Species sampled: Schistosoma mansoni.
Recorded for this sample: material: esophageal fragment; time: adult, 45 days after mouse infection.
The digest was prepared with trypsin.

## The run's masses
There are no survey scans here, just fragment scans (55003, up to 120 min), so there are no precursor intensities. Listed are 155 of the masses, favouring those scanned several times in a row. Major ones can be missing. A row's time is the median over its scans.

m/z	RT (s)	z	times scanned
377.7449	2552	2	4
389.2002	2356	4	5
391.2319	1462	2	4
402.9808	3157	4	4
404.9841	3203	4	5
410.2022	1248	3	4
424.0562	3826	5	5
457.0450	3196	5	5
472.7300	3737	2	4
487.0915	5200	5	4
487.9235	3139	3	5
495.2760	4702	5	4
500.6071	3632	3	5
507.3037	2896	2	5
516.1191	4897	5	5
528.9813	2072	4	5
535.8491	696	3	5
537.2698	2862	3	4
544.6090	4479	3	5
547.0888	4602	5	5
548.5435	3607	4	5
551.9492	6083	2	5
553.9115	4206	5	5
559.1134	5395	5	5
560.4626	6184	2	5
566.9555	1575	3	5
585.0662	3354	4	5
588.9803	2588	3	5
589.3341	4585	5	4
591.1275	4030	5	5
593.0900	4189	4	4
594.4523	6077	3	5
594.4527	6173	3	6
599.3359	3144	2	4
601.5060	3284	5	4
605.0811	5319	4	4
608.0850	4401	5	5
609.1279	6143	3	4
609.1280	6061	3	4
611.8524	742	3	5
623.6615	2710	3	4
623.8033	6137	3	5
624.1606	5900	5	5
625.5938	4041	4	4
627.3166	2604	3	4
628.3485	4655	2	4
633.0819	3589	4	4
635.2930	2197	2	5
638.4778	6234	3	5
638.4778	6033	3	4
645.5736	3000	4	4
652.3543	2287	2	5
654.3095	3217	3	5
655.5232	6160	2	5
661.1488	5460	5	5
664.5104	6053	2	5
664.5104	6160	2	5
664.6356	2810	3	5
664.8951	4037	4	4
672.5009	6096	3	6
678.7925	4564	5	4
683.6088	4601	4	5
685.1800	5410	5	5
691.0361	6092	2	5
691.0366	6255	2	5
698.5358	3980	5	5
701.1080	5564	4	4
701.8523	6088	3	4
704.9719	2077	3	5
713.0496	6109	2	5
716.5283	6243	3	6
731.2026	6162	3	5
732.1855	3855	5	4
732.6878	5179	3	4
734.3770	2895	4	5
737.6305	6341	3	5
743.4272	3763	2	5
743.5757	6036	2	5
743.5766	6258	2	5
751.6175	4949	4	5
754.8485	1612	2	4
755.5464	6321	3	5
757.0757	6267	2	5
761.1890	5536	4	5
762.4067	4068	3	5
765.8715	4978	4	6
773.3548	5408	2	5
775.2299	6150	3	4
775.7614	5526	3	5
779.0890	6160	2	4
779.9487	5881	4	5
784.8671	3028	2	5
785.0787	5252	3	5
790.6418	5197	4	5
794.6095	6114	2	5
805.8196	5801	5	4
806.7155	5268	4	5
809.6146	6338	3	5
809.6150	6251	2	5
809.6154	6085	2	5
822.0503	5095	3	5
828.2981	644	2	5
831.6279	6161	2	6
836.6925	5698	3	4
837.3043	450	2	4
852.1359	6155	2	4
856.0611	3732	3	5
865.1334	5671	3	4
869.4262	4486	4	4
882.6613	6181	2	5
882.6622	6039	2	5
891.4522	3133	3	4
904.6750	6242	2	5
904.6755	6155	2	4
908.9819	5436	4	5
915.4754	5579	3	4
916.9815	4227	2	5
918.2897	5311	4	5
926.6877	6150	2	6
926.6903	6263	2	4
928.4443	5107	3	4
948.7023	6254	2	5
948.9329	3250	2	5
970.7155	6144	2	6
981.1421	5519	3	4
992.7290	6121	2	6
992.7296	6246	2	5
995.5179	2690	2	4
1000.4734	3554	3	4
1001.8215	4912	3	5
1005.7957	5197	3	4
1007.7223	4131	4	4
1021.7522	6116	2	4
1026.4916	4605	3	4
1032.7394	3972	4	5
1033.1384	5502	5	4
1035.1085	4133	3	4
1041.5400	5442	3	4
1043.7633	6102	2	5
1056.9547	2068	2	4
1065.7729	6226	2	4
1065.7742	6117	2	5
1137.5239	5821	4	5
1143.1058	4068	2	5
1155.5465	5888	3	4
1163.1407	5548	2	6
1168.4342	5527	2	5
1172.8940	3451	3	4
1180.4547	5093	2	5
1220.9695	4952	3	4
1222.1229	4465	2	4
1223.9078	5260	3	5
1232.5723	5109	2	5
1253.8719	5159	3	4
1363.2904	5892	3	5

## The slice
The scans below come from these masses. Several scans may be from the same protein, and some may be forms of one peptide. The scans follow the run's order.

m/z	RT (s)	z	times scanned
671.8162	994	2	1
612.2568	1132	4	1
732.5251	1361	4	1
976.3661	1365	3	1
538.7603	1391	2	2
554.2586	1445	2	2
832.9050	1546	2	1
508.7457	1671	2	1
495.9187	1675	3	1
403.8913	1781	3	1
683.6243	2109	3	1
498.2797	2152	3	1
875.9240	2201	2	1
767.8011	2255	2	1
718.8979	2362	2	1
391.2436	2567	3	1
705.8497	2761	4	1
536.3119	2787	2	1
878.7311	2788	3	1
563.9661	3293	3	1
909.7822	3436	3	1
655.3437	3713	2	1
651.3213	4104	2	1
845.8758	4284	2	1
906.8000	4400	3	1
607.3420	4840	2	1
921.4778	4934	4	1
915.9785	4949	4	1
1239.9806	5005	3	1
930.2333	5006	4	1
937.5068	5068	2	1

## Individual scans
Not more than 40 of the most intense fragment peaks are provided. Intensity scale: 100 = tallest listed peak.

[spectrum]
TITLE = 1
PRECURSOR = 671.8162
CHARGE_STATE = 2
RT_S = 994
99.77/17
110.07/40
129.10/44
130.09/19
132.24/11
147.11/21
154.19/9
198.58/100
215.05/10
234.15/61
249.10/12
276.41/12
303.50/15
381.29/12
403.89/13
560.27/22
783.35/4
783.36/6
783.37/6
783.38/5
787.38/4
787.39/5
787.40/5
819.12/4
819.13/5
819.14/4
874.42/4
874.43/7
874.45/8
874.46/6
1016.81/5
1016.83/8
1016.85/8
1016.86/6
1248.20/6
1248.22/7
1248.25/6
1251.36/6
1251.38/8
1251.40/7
Interpretation: STTEHNLPNDSK
Estimated probability: 0.90
From: Tripeptidyl-peptidase 2 (A0A5K4EMY1)
Fragment annotation: 110.07 is immonium H; 129.10 is y1-H2O; 130.09 is y1-NH3; 147.11 is y1; 234.15 is y2; 560.27 is y5; 783.36 is b7; 787.39 is y7

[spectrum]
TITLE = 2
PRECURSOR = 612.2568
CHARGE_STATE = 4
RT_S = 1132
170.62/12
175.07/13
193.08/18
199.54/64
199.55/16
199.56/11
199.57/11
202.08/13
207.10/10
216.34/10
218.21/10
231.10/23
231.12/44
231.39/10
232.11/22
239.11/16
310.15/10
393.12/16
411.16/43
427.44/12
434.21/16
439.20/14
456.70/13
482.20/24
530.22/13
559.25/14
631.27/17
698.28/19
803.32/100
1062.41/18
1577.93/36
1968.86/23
Interpretation: EGKHPTDSTSNTEC(cam)VGDTHAESS
Estimated probability: 0.60
From: C2H2-type domain-containing protein (A0A5K4F0M7), if the peptide is right
Fragment annotation: 175.07 is y2-H2O; 193.08 is y2; 310.15 is int(THA); 411.16 is int(GDTH); 434.21 is b4-H2O; 439.20 is int(THAE); 530.22 is y5; 631.27 is y6; 803.32 is y8; 1062.41 is y10

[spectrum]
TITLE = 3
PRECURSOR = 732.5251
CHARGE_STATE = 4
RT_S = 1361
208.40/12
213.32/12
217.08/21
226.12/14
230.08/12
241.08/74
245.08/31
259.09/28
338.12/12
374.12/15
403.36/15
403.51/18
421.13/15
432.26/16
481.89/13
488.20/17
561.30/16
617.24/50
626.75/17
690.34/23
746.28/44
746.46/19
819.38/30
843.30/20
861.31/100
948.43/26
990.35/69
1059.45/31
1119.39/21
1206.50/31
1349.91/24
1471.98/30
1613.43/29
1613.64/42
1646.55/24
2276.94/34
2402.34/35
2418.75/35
Interpretation: KDDEEEDEEENDDEEEEEEEERK
Estimated probability: 0.99
From: C2H2-type domain-containing protein (A0A5K4F0M7)
Fragment annotation: 217.08 is int(DE-CO); 226.12 is b2-H2O; 230.08 is int(ND); 241.08 is int(EE-H2O); 245.08 is int(DE); 259.09 is int(EE); 374.12 is int(DEE); 432.26 is y3; 488.20 is b4; 561.30 is y4; 617.24 is b5; 690.34 is y5; 746.28 is b6; 819.38 is y6; 843.30 is b7-H2O; 861.31 is b7; 948.43 is y7; 990.35 is b8; 1059.45 is y8-H2O; 1119.39 is b9; 1206.50 is y9

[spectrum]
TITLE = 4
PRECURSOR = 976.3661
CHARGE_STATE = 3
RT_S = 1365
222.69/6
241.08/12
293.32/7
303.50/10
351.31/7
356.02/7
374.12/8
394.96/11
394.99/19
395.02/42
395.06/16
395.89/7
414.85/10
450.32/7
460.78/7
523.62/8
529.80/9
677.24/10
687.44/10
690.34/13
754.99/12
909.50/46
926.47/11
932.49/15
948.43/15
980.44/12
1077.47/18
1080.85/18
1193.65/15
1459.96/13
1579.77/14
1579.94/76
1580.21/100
Interpretation: KDDEEEDEEENDDEEEEEEEERK
Estimated probability: 0.60
From: C2H2-type domain-containing protein (A0A5K4F0M7), if the peptide is right
Fragment annotation: 690.34 is y5; 948.43 is y7; 1077.47 is y8

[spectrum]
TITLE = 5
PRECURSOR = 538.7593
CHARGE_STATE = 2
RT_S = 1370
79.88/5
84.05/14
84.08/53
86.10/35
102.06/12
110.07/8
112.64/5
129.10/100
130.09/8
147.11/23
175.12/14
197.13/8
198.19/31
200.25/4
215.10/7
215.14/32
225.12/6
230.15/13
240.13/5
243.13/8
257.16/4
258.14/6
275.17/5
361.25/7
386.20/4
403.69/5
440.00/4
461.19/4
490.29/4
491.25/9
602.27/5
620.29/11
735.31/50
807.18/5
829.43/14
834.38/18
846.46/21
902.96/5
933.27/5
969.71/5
Interpretation: ELVDESEQK
Estimated probability: 0.99
From: Alanine--tRNA ligase (G4VNT2)
Fragment annotation: 84.05 is immonium E-H2O; 84.08 is immonium K-NH3; 86.10 is immonium L/I; 102.06 is a1; 129.10 is y1-H2O; 130.09 is y1-NH3; 147.11 is y1; 215.14 is a2; 225.12 is b2-H2O; 243.13 is b2; 257.16 is y2-H2O; 258.14 is y2-NH3; 275.17 is y2; 386.20 is y3-H2O; 491.25 is y4; 602.27 is y5-H2O; 620.29 is y5; 735.31 is y6; 834.38 is y7

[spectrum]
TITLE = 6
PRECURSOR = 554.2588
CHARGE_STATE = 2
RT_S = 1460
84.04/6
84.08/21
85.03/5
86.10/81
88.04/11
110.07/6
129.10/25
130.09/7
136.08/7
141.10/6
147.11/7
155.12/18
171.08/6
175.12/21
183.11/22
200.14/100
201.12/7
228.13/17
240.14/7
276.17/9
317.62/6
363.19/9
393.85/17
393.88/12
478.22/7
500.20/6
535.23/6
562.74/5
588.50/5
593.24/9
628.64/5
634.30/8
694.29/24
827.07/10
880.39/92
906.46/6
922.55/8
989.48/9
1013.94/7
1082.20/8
Interpretation: NISVTDDSEK
Estimated probability: 0.90
From: Alanine--tRNA ligase (G4VNT2)
Fragment annotation: 84.04 is immonium E-H2O; 84.08 is immonium K-NH3; 86.10 is immonium L/I; 88.04 is immonium D; 129.10 is y1-H2O; 130.09 is y1-NH3; 147.11 is y1; 183.11 is int(IS-H2O); 200.14 is a2; 201.12 is int(IS); 228.13 is b2; 363.19 is y3; 478.22 is y4; 593.24 is y5; 694.29 is y6; 880.39 is y8

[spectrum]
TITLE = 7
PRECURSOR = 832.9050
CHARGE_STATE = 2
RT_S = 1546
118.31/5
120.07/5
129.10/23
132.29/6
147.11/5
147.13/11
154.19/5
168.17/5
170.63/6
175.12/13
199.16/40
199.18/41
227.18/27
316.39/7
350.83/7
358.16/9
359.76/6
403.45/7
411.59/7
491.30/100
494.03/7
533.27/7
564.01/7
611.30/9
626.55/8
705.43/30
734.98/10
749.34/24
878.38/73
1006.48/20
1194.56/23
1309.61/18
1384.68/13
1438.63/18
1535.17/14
Interpretation: LLEDSTKEESATDAR
Estimated probability: 0.99
From: C2H2-type domain-containing protein (A0A5K4F0M7)
Fragment annotation: 175.12 is y1; 199.18 is a2; 227.18 is b2; 358.16 is int(LED); 533.27 is y5; 749.34 is y7; 878.38 is y8; 1006.48 is y9; 1194.56 is y11; 1309.61 is y12; 1438.63 is y13

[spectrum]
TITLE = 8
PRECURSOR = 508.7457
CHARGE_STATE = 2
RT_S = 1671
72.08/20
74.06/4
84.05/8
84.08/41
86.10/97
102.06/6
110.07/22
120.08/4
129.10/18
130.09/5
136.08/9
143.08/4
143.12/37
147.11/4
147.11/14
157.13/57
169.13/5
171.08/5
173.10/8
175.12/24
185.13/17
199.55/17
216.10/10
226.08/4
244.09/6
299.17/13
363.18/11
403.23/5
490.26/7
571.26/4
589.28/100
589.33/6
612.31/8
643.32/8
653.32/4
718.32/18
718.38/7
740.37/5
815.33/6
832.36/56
Interpretation: AINEPEMGR
Estimated probability: 0.99
From: Tripeptidyl-peptidase 2 (A0A5K4EMY1)
Fragment annotation: 84.05 is immonium E-H2O; 86.10 is immonium L/I; 102.06 is immonium E; 157.13 is a2; 175.12 is y1; 185.13 is b2; 216.10 is int(NE-CO); 226.08 is int(NE-H2O); 244.09 is int(NE); 299.17 is b3; 363.18 is y3; 571.26 is y5-H2O; 589.28 is y5; 718.32 is y6; 815.33 is y7-NH3; 832.36 is y7

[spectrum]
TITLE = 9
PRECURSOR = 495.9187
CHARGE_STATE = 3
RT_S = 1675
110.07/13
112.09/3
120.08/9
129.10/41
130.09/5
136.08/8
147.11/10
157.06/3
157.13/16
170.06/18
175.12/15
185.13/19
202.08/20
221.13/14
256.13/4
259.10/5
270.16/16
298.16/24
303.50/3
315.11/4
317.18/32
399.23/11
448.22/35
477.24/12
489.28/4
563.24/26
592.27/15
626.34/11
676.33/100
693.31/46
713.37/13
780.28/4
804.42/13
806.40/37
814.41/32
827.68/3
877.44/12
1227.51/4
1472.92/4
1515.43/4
Interpretation: SNVSGNITSHINSR
Estimated probability: 0.90
From: Dock-9, putative (A0A5K4F021)
Fragment annotation: 110.07 is immonium H; 112.09 is immonium R-NH3; 175.12 is y1; 202.08 is b2; 489.28 is y4; 626.34 is y5; 713.37 is y6; 814.41 is y7

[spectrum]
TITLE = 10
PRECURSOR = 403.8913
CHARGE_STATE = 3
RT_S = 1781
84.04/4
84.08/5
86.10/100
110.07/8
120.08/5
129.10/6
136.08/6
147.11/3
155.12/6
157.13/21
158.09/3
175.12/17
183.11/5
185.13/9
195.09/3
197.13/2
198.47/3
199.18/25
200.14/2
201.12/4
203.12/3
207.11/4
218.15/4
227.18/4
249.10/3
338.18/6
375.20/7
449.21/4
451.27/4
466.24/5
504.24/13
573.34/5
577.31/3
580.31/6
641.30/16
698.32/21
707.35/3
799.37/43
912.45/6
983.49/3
Interpretation: IIALTGHEAER
Estimated probability: 0.99
From: Alanine--tRNA ligase (G4VNT2)
Fragment annotation: 84.04 is immonium E-H2O; 86.10 is immonium L/I; 110.07 is immonium H; 157.13 is int(IA-CO); 158.09 is y1-NH3; 175.12 is y1; 185.13 is int(IA); 195.09 is int(GH); 199.18 is a2; 227.18 is b2; 375.20 is y3; 504.24 is y4; 641.30 is y5; 698.32 is y6; 799.37 is y7; 912.45 is y8; 983.49 is y9

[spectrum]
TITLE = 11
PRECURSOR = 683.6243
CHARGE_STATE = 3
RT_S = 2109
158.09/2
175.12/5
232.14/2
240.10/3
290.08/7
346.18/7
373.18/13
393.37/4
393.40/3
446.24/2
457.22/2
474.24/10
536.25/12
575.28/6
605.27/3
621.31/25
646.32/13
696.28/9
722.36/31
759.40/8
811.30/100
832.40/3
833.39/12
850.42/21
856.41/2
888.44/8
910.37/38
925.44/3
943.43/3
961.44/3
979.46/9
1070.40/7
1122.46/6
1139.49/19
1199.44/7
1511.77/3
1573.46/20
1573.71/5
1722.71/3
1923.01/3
Interpretation: RTDYC(cam)DVC(cam)EQTFQNGR
Estimated probability: 0.99
From: C2H2-type domain-containing protein (A0A5K4F0M7)
Fragment annotation: 158.09 is y1-NH3; 175.12 is y1; 232.14 is y2; 290.08 is int(C(cam)E); 346.18 is y3; 373.18 is b3; 457.22 is y4-NH3; 474.24 is y4; 536.25 is b4; 621.31 is y5; 696.28 is b5; 722.36 is y6; 811.30 is b6; 832.40 is y7-H2O; 833.39 is y7-NH3; 850.42 is y7; 910.37 is b7; 961.44 is y8-H2O; 979.46 is y8; 1070.40 is b8; 1122.46 is y9-NH3; 1139.49 is y9; 1199.44 is b9

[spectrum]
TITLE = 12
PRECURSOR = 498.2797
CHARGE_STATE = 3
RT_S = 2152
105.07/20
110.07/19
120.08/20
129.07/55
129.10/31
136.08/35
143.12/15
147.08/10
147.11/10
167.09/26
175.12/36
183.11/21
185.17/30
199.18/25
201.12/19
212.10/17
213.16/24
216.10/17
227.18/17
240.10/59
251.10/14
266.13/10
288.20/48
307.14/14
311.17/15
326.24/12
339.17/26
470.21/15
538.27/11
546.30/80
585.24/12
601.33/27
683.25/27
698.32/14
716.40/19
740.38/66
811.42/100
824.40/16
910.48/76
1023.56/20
Interpretation: EQVLIVAH(cam)GNSLR
Estimated probability: 0.75
From: 2,3-bisphosphoglycerate-dependent phosphoglycerate mutase (Smp_096760, G4VJD5), if the peptide is right
Fragment annotation: 110.07 is immonium H; 175.12 is y1; 183.11 is int(SL-H2O); 185.17 is int(VL-CO); 199.18 is int(LI-CO); 201.12 is int(SL); 213.16 is int(VL); 227.18 is int(LI); 240.10 is b2-H2O; 266.13 is int(AH(cam)); 288.20 is y2; 326.24 is int(VLI); 339.17 is b3-H2O; 546.30 is y5; 740.38 is y6; 811.42 is y7; 910.48 is y8; 1023.56 is y9

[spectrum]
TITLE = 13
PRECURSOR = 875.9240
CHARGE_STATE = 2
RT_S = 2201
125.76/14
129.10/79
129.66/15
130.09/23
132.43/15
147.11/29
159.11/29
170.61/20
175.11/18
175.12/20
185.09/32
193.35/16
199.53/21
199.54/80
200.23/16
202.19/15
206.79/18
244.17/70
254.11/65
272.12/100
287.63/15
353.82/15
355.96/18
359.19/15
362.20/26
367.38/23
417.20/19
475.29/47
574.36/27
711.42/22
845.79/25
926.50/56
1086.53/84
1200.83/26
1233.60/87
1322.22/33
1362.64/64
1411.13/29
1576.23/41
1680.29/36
Interpretation: TTSVEFC(cam)GGTHVLNTK
Estimated probability: 0.99
From: Alanine--tRNA ligase (G4VNT2)
Fragment annotation: 129.10 is y1-H2O; 130.09 is y1-NH3; 147.11 is y1; 175.11 is a2; 185.09 is b2-H2O; 272.12 is b3-H2O; 362.20 is y3; 417.20 is int(TSVE); 475.29 is y4; 574.36 is y5; 711.42 is y6; 926.50 is y9; 1086.53 is y10; 1233.60 is y11; 1362.64 is y12

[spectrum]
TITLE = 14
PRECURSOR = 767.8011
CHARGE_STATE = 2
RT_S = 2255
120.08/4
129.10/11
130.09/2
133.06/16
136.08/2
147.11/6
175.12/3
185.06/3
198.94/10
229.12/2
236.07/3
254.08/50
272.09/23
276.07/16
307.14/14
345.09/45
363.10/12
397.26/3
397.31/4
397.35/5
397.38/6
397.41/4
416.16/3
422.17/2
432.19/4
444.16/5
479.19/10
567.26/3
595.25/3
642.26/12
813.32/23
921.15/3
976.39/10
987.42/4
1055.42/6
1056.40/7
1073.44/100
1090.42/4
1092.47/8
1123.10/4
Interpretation: DC(cam)SVPYGNYGDC(cam)K
Estimated probability: 0.99
From: C2H2-type domain-containing protein (A0A5K4F0M7)
Fragment annotation: 129.10 is y1-H2O; 130.09 is y1-NH3; 136.08 is immonium Y; 147.11 is y1; 276.07 is b2; 307.14 is y2; 345.09 is b3-H2O; 363.10 is b3; 422.17 is y3; 432.19 is int(PYGN); 444.16 is b4-H2O; 479.19 is y4; 595.25 is int(PYGNY); 642.26 is y5; 813.32 is y7; 976.39 is y8; 1055.42 is y9-H2O; 1056.40 is b9; 1073.44 is y9

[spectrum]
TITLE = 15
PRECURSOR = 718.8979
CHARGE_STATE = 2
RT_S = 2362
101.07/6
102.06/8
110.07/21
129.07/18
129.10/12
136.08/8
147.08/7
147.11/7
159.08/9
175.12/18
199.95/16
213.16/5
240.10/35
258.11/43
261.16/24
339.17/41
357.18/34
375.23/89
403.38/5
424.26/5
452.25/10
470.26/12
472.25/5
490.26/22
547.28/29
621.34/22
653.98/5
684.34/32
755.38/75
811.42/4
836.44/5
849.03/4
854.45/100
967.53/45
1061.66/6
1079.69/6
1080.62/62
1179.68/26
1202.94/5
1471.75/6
Interpretation: EQVLIVAHGN(deam)SLR
Estimated probability: 0.99
From: 2,3-bisphosphoglycerate-dependent phosphoglycerate mutase (Smp_096760, G4VJD5)
Fragment annotation: 101.07 is immonium Q; 102.06 is a1; 110.07 is immonium H; 175.12 is y1; 213.16 is int(VL); 240.10 is b2-H2O; 258.11 is b2; 339.17 is b3-H2O; 357.18 is b3; 375.23 is y3; 452.25 is b4-H2O; 470.26 is b4; 472.25 is y4-H2O; 490.26 is y4; 547.28 is y5; 684.34 is y6; 755.38 is y7; 836.44 is y8-H2O; 854.45 is y8; 967.53 is y9; 1080.62 is y10; 1179.68 is y11

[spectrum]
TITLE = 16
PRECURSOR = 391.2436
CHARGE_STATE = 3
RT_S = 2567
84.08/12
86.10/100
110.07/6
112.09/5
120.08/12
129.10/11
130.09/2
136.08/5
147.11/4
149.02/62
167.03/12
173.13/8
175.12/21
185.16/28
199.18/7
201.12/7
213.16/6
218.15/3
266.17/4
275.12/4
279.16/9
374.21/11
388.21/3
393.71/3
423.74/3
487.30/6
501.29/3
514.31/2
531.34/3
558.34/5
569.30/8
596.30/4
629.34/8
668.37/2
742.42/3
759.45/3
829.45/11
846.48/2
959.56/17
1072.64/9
Interpretation: VLLSLDTVRR
Estimated probability: 0.99
From: Alanine--tRNA ligase (G4VNT2)
Fragment annotation: 86.10 is immonium L/I; 112.09 is immonium R-NH3; 173.13 is int(LS-CO); 175.12 is y1; 185.16 is a2; 201.12 is int(LS); 213.16 is b2; 266.17 is y4++; 423.74 is y7++; 514.31 is y4-NH3; 531.34 is y4; 629.34 is y5-NH3; 759.45 is y6; 829.45 is y7-NH3; 846.48 is y7; 959.56 is y8; 1072.64 is y9

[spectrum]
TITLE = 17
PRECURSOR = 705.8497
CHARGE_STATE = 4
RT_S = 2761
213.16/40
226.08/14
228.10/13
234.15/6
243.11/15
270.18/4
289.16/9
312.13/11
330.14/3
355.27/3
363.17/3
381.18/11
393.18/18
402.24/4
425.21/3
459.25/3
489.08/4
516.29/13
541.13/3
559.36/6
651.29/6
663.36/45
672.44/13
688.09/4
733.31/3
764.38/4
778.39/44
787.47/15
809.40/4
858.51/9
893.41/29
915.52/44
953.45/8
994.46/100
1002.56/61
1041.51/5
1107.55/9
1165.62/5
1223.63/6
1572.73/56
Interpretation: LVNQSISLHQNHNNNITDDFNINR
Estimated probability: 0.90
From: Alanine--tRNA ligase (G4VNT2)
Fragment annotation: 213.16 is b2; 243.11 is int(NQ); 289.16 is y2; 312.13 is int(NQS-H2O); 330.14 is int(NQS); 402.24 is y3; 516.29 is y4; 663.36 is y5; 778.39 is y6; 893.41 is y7; 994.46 is y8; 1107.55 is y9
Apparently also in the isolation window: STGYSGADISVVVR (2+), giving 559.36 is y5; 672.44 is y6; 787.47 is y7; 858.51 is y8; 915.52 is y9; 1002.56 is y10; 1165.62 is y11

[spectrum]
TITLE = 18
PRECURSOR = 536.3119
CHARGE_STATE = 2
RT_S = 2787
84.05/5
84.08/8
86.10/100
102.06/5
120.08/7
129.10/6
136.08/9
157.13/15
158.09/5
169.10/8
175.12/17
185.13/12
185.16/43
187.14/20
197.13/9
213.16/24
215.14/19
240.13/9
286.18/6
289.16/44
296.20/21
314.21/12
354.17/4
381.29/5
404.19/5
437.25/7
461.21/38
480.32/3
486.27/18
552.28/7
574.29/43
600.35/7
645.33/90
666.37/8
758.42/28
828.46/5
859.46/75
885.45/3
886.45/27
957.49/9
Interpretation: VLTIALGDGGR
Estimated probability: 0.99
From: Alanine--tRNA ligase (G4VNT2)
Fragment annotation: 86.10 is immonium L/I; 157.13 is int(IA-CO); 158.09 is y1-NH3; 175.12 is y1; 185.13 is int(IA); 185.16 is a2; 187.14 is int(LT-CO); 197.13 is int(LT-H2O); 213.16 is b2; 215.14 is int(LT); 286.18 is int(TIA); 289.16 is y3; 296.20 is b3-H2O; 314.21 is b3; 404.19 is y4; 461.21 is y5; 480.32 is b5-H2O; 574.29 is y6; 645.33 is y7; 758.42 is y8; 859.46 is y9

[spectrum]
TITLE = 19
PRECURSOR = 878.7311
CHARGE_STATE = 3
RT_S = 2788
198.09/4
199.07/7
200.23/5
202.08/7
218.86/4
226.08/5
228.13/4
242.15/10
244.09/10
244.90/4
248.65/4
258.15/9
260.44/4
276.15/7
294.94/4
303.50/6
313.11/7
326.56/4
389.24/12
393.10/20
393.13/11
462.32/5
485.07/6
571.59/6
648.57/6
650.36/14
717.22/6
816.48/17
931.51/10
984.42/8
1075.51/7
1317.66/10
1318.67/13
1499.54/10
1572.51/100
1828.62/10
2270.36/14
Interpretation: SSSNESDSQSNDHNTLDSLNIIEK
Estimated probability: 0.60
From: Tripeptidyl-peptidase 2 (A0A5K4EMY1), if the peptide is right
Fragment annotation: 244.09 is b3-H2O; 258.15 is y2-H2O; 276.15 is y2; 389.24 is y3; 816.48 is y7; 931.51 is y8

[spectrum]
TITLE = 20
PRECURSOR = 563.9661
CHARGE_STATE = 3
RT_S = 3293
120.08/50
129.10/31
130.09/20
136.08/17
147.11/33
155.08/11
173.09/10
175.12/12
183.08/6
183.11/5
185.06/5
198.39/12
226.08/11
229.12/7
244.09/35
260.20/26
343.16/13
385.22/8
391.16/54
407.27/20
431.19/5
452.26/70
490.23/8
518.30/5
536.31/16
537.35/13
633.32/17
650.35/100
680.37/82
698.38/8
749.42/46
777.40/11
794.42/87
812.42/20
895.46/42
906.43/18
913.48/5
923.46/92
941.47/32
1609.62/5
Interpretation: EALRLDNEVNEFIK
Estimated probability: 0.99
From: Alanine--tRNA ligase (G4VNT2)
Fragment annotation: 120.08 is immonium F; 129.10 is y1-H2O; 130.09 is y1-NH3; 147.11 is y1; 173.09 is a2; 183.08 is b2-H2O; 226.08 is int(NE-H2O); 229.12 is int(LD); 244.09 is int(NE); 260.20 is y2; 343.16 is int(LDN); 385.22 is int(RLD); 391.16 is int(NEF); 407.27 is y3; 452.26 is b4-H2O; 490.23 is int(VNEF); 518.30 is y4-H2O; 536.31 is y4; 633.32 is y5-NH3; 650.35 is y5; 680.37 is b6-H2O; 698.38 is b6; 749.42 is y6; 794.42 is b7-H2O; 812.42 is b7; 913.48 is a8; 923.46 is b8-H2O; 941.47 is b8

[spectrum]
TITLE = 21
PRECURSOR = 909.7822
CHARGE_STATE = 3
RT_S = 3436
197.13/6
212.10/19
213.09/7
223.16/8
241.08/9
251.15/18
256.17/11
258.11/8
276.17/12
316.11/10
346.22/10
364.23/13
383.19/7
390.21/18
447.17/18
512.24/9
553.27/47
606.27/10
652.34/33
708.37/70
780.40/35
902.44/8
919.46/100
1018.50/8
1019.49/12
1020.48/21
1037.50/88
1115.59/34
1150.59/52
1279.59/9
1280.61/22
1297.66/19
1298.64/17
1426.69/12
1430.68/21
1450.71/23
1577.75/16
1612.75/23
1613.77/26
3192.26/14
Interpretation: HLISQEPNPVGEEFIQEQVYNTR
Estimated probability: 0.99
From: C2H2-type domain-containing protein (A0A5K4F0M7)
Fragment annotation: 197.13 is int(PV); 212.10 is int(PN); 223.16 is a2; 251.15 is b2; 258.11 is int(QE); 276.17 is y2; 316.11 is int(GEE); 346.22 is b3-H2O; 364.23 is b3; 383.19 is int(PVGE); 390.21 is y3; 512.24 is int(PVGEE); 553.27 is y4; 652.34 is y5; 708.37 is b6; 780.40 is y6; 902.44 is b8-NH3; 919.46 is b8; 1019.49 is y8-H2O; 1020.48 is y8-NH3; 1037.50 is y8; 1115.59 is b10; 1150.59 is y9; 1297.66 is y10; 1426.69 is y11; 1430.68 is b13; 1577.75 is b14; 1612.75 is y13; 1613.77 is y13 M+1

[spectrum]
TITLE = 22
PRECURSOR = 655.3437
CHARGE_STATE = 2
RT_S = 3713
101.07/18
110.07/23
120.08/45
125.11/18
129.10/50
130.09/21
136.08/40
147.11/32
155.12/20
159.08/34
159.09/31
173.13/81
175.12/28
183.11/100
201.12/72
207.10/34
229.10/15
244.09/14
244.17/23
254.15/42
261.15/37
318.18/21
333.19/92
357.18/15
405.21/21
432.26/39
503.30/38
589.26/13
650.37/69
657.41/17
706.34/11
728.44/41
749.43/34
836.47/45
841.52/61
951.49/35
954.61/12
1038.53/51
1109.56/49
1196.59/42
Interpretation: LSASDSVFAVWK
Estimated probability: 0.99
From: C2H2-type domain-containing protein (A0A5K4F0M7)
Fragment annotation: 120.08 is immonium F; 129.10 is y1-H2O; 130.09 is y1-NH3; 147.11 is y1; 159.08 is int(SA); 159.09 is immonium W; 173.13 is a2; 183.11 is b2-H2O; 201.12 is b2; 244.17 is a3; 254.15 is b3-H2O; 318.18 is int(VFA); 333.19 is y2; 405.21 is int(SVFA); 432.26 is y3; 503.30 is y4; 650.37 is y5; 749.43 is y6; 836.47 is y7; 951.49 is y8; 1038.53 is y9; 1109.56 is y10; 1196.59 is y11

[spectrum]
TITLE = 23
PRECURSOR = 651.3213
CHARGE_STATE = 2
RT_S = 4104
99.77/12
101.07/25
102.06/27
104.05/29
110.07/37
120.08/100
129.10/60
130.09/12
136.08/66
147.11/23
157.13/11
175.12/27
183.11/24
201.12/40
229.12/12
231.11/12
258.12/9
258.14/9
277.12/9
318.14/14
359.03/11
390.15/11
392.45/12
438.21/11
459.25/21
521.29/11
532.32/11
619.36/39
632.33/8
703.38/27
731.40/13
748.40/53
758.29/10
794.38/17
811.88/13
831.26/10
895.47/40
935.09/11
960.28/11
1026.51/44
Interpretation: QFMFESPFLR
Estimated probability: 0.99
From: Dock-9, putative (A0A5K4F021)
Fragment annotation: 101.07 is a1; 102.06 is immonium E; 104.05 is immonium M; 120.08 is immonium F; 175.12 is y1; 258.12 is b2-H2O; 277.12 is int(FE); 390.15 is b3-NH3; 532.32 is y4; 619.36 is y5; 748.40 is y6; 895.47 is y7; 1026.51 is y8

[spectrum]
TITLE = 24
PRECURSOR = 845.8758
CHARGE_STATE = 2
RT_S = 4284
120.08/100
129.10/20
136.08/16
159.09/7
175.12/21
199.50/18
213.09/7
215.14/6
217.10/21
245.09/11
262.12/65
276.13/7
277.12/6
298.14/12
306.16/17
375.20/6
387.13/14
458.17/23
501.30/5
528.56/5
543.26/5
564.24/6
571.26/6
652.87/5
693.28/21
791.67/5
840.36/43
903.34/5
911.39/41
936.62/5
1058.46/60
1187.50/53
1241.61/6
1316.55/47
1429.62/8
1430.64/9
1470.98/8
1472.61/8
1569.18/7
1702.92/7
Interpretation: FNLEEFAFEEEMR
Estimated probability: 0.99
From: C2H2-type domain-containing protein (A0A5K4F0M7)
Fragment annotation: 120.08 is immonium F; 175.12 is y1; 245.09 is b2-NH3; 262.12 is b2; 277.12 is int(EF); 306.16 is y2; 375.20 is b3; 564.24 is y4; 693.28 is y5; 840.36 is y6; 911.39 is y7; 1058.46 is y8; 1187.50 is y9; 1316.55 is y10; 1429.62 is y11; 1430.64 is y11 M+1

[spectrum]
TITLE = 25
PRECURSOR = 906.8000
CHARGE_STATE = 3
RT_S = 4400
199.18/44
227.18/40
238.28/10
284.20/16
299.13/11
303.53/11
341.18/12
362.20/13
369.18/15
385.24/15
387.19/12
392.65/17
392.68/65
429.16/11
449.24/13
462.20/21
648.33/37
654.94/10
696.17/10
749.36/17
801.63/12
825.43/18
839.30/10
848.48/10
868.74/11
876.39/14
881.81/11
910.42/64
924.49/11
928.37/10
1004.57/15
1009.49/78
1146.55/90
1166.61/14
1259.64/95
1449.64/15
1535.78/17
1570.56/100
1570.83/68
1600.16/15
Interpretation: LLGESLANSPSNYIIHVFDAQSNTK
Estimated probability: 0.90
From: Alanine--tRNA ligase (G4VNT2)
Fragment annotation: 199.18 is a2; 227.18 is b2; 284.20 is b3; 299.13 is int(NSP); 362.20 is y3; 387.19 is int(LGES); 449.24 is y4; 462.20 is int(PSNY); 648.33 is y6; 910.42 is y8; 1009.49 is y9; 1146.55 is y10; 1259.64 is y11; 1535.78 is y13

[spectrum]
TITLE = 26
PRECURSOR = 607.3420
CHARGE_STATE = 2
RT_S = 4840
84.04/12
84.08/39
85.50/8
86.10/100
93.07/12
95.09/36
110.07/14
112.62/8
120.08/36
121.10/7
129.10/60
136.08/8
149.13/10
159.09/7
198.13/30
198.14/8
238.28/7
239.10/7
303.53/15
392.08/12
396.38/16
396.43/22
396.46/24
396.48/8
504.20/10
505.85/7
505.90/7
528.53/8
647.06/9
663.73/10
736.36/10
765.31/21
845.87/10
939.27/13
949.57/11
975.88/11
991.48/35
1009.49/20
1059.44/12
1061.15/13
Interpretation: no reliable match

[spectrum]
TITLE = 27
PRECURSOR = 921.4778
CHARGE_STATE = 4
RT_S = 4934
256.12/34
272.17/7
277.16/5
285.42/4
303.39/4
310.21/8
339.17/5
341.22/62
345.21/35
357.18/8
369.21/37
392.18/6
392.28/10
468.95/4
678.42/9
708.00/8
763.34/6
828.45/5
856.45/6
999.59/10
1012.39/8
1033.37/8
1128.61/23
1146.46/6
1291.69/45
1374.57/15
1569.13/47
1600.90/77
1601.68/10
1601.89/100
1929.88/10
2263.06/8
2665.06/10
Interpretation: YLDNTSDSDIVELNIPTGIPLVYELDANLKPTK plus a sodium ion in place of a proton (+21.982 Da), site not determined
Estimated probability: 0.40
From: 2,3-bisphosphoglycerate-dependent phosphoglycerate mutase (Smp_096760, G4VJD5), if the peptide is right
Fragment annotation: 277.16 is b2; 310.21 is int(PLV); 339.17 is int(ELN-H2O); 341.22 is int(LNI); 345.21 is y3; 357.18 is int(ELN); 369.21 is int(IPTG); 392.18 is b3; 999.59 is y9; 1033.37 is b9; 1146.46 is b10; 1291.69 is y11; 1374.57 is b12; 1600.90 is y14; 1601.89 is y14 M+1

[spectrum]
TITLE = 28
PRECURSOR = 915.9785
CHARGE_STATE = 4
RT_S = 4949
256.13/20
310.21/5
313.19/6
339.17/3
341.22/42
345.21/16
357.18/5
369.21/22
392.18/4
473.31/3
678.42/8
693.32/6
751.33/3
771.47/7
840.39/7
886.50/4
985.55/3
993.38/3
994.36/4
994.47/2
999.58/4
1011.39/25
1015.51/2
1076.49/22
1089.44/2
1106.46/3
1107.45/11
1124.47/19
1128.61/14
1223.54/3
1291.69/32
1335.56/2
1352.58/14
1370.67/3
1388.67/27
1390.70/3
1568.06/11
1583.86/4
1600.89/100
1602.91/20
Interpretation: YLDNTSDSDIVELNIPTGIPLVYELDANLKPTK
Estimated probability: 0.90
From: 2,3-bisphosphoglycerate-dependent phosphoglycerate mutase (Smp_096760, G4VJD5)
Fragment annotation: 256.13 is int(PTG); 310.21 is int(PLV); 339.17 is int(ELN-H2O); 341.22 is int(LNI); 345.21 is y3; 357.18 is int(ELN); 369.21 is int(IPTG); 392.18 is b3; 473.31 is y4; 771.47 is y7; 886.50 is y8; 993.38 is b9-H2O; 994.36 is b9-NH3; 999.58 is y9; 1011.39 is b9; 1106.46 is b10-H2O; 1107.45 is b10-NH3; 1124.47 is b10; 1128.61 is y10; 1223.54 is b11; 1291.69 is y11; 1335.56 is b12-NH3; 1352.58 is b12; 1583.86 is y14-NH3; 1600.89 is y14

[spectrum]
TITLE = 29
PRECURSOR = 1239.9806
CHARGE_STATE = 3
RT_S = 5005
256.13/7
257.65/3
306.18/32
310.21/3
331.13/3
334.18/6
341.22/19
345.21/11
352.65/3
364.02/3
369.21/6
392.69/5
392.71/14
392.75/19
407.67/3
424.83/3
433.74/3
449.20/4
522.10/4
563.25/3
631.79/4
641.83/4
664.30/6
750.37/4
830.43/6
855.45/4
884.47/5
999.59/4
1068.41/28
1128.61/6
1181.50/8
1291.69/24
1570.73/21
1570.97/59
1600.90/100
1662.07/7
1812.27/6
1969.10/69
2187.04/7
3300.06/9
Interpretation: (cam)-YLDNTSDSDIVELNIPTGIPLVYELDANLKPTK
Estimated probability: 0.40
From: 2,3-bisphosphoglycerate-dependent phosphoglycerate mutase (Smp_096760, G4VJD5), if the peptide is right
Fragment annotation: 256.13 is int(PTG); 306.18 is a2; 310.21 is int(PLV); 331.13 is int(DNT); 334.18 is b2; 341.22 is int(LNI); 345.21 is y3; 369.21 is int(IPTG); 449.20 is b3; 563.25 is b4; 664.30 is b5; 999.59 is y9; 1068.41 is b9; 1128.61 is y10; 1181.50 is b10; 1291.69 is y11; 1600.90 is y14; 1969.10 is y18

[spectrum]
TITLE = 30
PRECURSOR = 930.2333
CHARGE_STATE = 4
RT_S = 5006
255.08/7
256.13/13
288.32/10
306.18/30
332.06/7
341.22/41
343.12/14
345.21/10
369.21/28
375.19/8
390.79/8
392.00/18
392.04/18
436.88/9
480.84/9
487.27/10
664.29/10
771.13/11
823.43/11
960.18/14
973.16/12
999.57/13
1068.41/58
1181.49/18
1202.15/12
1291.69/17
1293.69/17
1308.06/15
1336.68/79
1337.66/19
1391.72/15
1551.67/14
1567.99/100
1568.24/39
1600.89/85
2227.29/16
Interpretation: (cam)-YLDNTSDSDIVELNIPTGIPLVYELDANLKPTK
Estimated probability: 0.35
From: 2,3-bisphosphoglycerate-dependent phosphoglycerate mutase (Smp_096760, G4VJD5), if the peptide is right
Fragment annotation: 256.13 is int(PTG); 306.18 is a2; 341.22 is int(LNI); 345.21 is y3; 369.21 is int(IPTG); 664.29 is b5; 1068.41 is b9; 1181.49 is b10; 1291.69 is y11; 1600.89 is y14

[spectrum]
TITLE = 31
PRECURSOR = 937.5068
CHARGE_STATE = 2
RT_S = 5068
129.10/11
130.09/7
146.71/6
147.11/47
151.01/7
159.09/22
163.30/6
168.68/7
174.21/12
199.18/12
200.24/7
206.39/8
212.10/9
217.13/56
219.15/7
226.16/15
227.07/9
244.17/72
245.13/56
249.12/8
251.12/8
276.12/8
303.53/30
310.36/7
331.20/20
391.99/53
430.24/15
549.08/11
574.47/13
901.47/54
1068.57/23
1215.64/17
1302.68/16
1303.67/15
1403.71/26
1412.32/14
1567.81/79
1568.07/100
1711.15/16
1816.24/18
Interpretation: LLPFTSFFNTLYVSPK
Estimated probability: 0.90
From: Dock-9, putative (A0A5K4F021)
Fragment annotation: 129.10 is y1-H2O; 130.09 is y1-NH3; 147.11 is y1; 199.18 is a2; 226.16 is y2-H2O; 244.17 is y2; 331.20 is y3; 1068.57 is y9; 1215.64 is y10; 1302.68 is y11; 1403.71 is y12

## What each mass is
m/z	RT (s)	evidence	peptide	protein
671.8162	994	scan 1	STTEHNLPNDSK	Tripeptidyl-peptidase 2 (A0A5K4EMY1)
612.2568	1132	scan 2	EGKHPTDSTSNTEC(cam)VGDTHAESS (uncertain)	C2H2-type domain-containing protein (A0A5K4F0M7), if the peptide is right
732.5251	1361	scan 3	KDDEEEDEEENDDEEEEEEEERK	C2H2-type domain-containing protein (A0A5K4F0M7)
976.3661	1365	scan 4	KDDEEEDEEENDDEEEEEEEERK (uncertain)	C2H2-type domain-containing protein (A0A5K4F0M7), if the peptide is right
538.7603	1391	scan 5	ELVDESEQK	Alanine--tRNA ligase (G4VNT2)
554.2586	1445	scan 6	NISVTDDSEK	Alanine--tRNA ligase (G4VNT2)
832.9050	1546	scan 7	LLEDSTKEESATDAR	C2H2-type domain-containing protein (A0A5K4F0M7)
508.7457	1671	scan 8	AINEPEMGR	Tripeptidyl-peptidase 2 (A0A5K4EMY1)
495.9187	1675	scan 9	SNVSGNITSHINSR	Dock-9, putative (A0A5K4F021)
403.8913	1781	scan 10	IIALTGHEAER	Alanine--tRNA ligase (G4VNT2)
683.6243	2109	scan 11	RTDYC(cam)DVC(cam)EQTFQNGR	C2H2-type domain-containing protein (A0A5K4F0M7)
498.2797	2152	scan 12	EQVLIVAH(cam)GNSLR (uncertain)	Smp_096760, if the peptide is right
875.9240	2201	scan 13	TTSVEFC(cam)GGTHVLNTK	Alanine--tRNA ligase (G4VNT2)
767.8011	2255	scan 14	DC(cam)SVPYGNYGDC(cam)K	C2H2-type domain-containing protein (A0A5K4F0M7)
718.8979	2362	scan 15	EQVLIVAHGN(deam)SLR	Smp_096760
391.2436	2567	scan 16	VLLSLDTVRR	Alanine--tRNA ligase (G4VNT2)
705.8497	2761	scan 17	LVNQSISLHQNHNNNITDDFNINR	Alanine--tRNA ligase (G4VNT2)
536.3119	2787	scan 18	VLTIALGDGGR	Alanine--tRNA ligase (G4VNT2)
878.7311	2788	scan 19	SSSNESDSQSNDHNTLDSLNIIEK (uncertain)	Tripeptidyl-peptidase 2 (A0A5K4EMY1), if the peptide is right
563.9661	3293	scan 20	EALRLDNEVNEFIK	Alanine--tRNA ligase (G4VNT2)
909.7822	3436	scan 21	HLISQEPNPVGEEFIQEQVYNTR	C2H2-type domain-containing protein (A0A5K4F0M7)
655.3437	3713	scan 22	LSASDSVFAVWK	C2H2-type domain-containing protein (A0A5K4F0M7)
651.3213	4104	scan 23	QFMFESPFLR	Dock-9, putative (A0A5K4F021)
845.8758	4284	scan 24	FNLEEFAFEEEMR	C2H2-type domain-containing protein (A0A5K4F0M7)
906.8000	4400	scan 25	LLGESLANSPSNYIIHVFDAQSNTK	Alanine--tRNA ligase (G4VNT2)
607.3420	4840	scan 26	unknown	-
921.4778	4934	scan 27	YLDNTSDSDIVELNIPTGIPLVYELDANLKPTK and a sodium ion in place of a proton (+21.982 Da), position not fixed by the fragments (only a guess)	Smp_096760, if the peptide is right
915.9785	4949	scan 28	YLDNTSDSDIVELNIPTGIPLVYELDANLKPTK	Smp_096760
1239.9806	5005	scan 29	(cam)-YLDNTSDSDIVELNIPTGIPLVYELDANLKPTK (only a guess)	Smp_096760, if the peptide is right
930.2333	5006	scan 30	(cam)-YLDNTSDSDIVELNIPTGIPLVYELDANLKPTK (only a guess)	Smp_096760, if the peptide is right
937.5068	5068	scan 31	LLPFTSFFNTLYVSPK	Dock-9, putative (A0A5K4F021)

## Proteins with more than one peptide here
- Scans 1 and 8: 2 peptides of Tripeptidyl-peptidase 2 (A0A5K4EMY1). These scans cover residues 948-956 and 1723-1734 of its 2237 residues. Scan 19 may belong here too.
- Scans 3, 7, 11, 14, 21, 22 and 24: 7 peptides of C2H2-type domain-containing protein (A0A5K4F0M7). These scans cover residues 241-256, 303-315, 334-356, 392-416 and 519-556 of its 582 residues. Scans 2 and 4 may belong here too.
- Scans 5, 6, 10, 13, 16, 17, 18, 20 and 25: 9 peptides of Alanine--tRNA ligase (G4VNT2). These scans cover residues 304-314, 481-490, 591-600, 619-627, 719-734, 754-764, 768-805 and 859-883 of its 980 residues.
- Scans 9, 23 and 31: 3 peptides of Dock-9, putative (A0A5K4F021). These scans cover residues 1120-1135, 2120-2133 and 3211-3220 of its 3484 residues.
- Scans 15 and 28: 2 peptides of 2,3-bisphosphoglycerate-dependent phosphoglycerate mutase (Smp_096760, G4VJD5). These scans cover residues 177-189 and 194-226 of its 250 residues. Scans 12, 27, 29 and 30 may belong here too.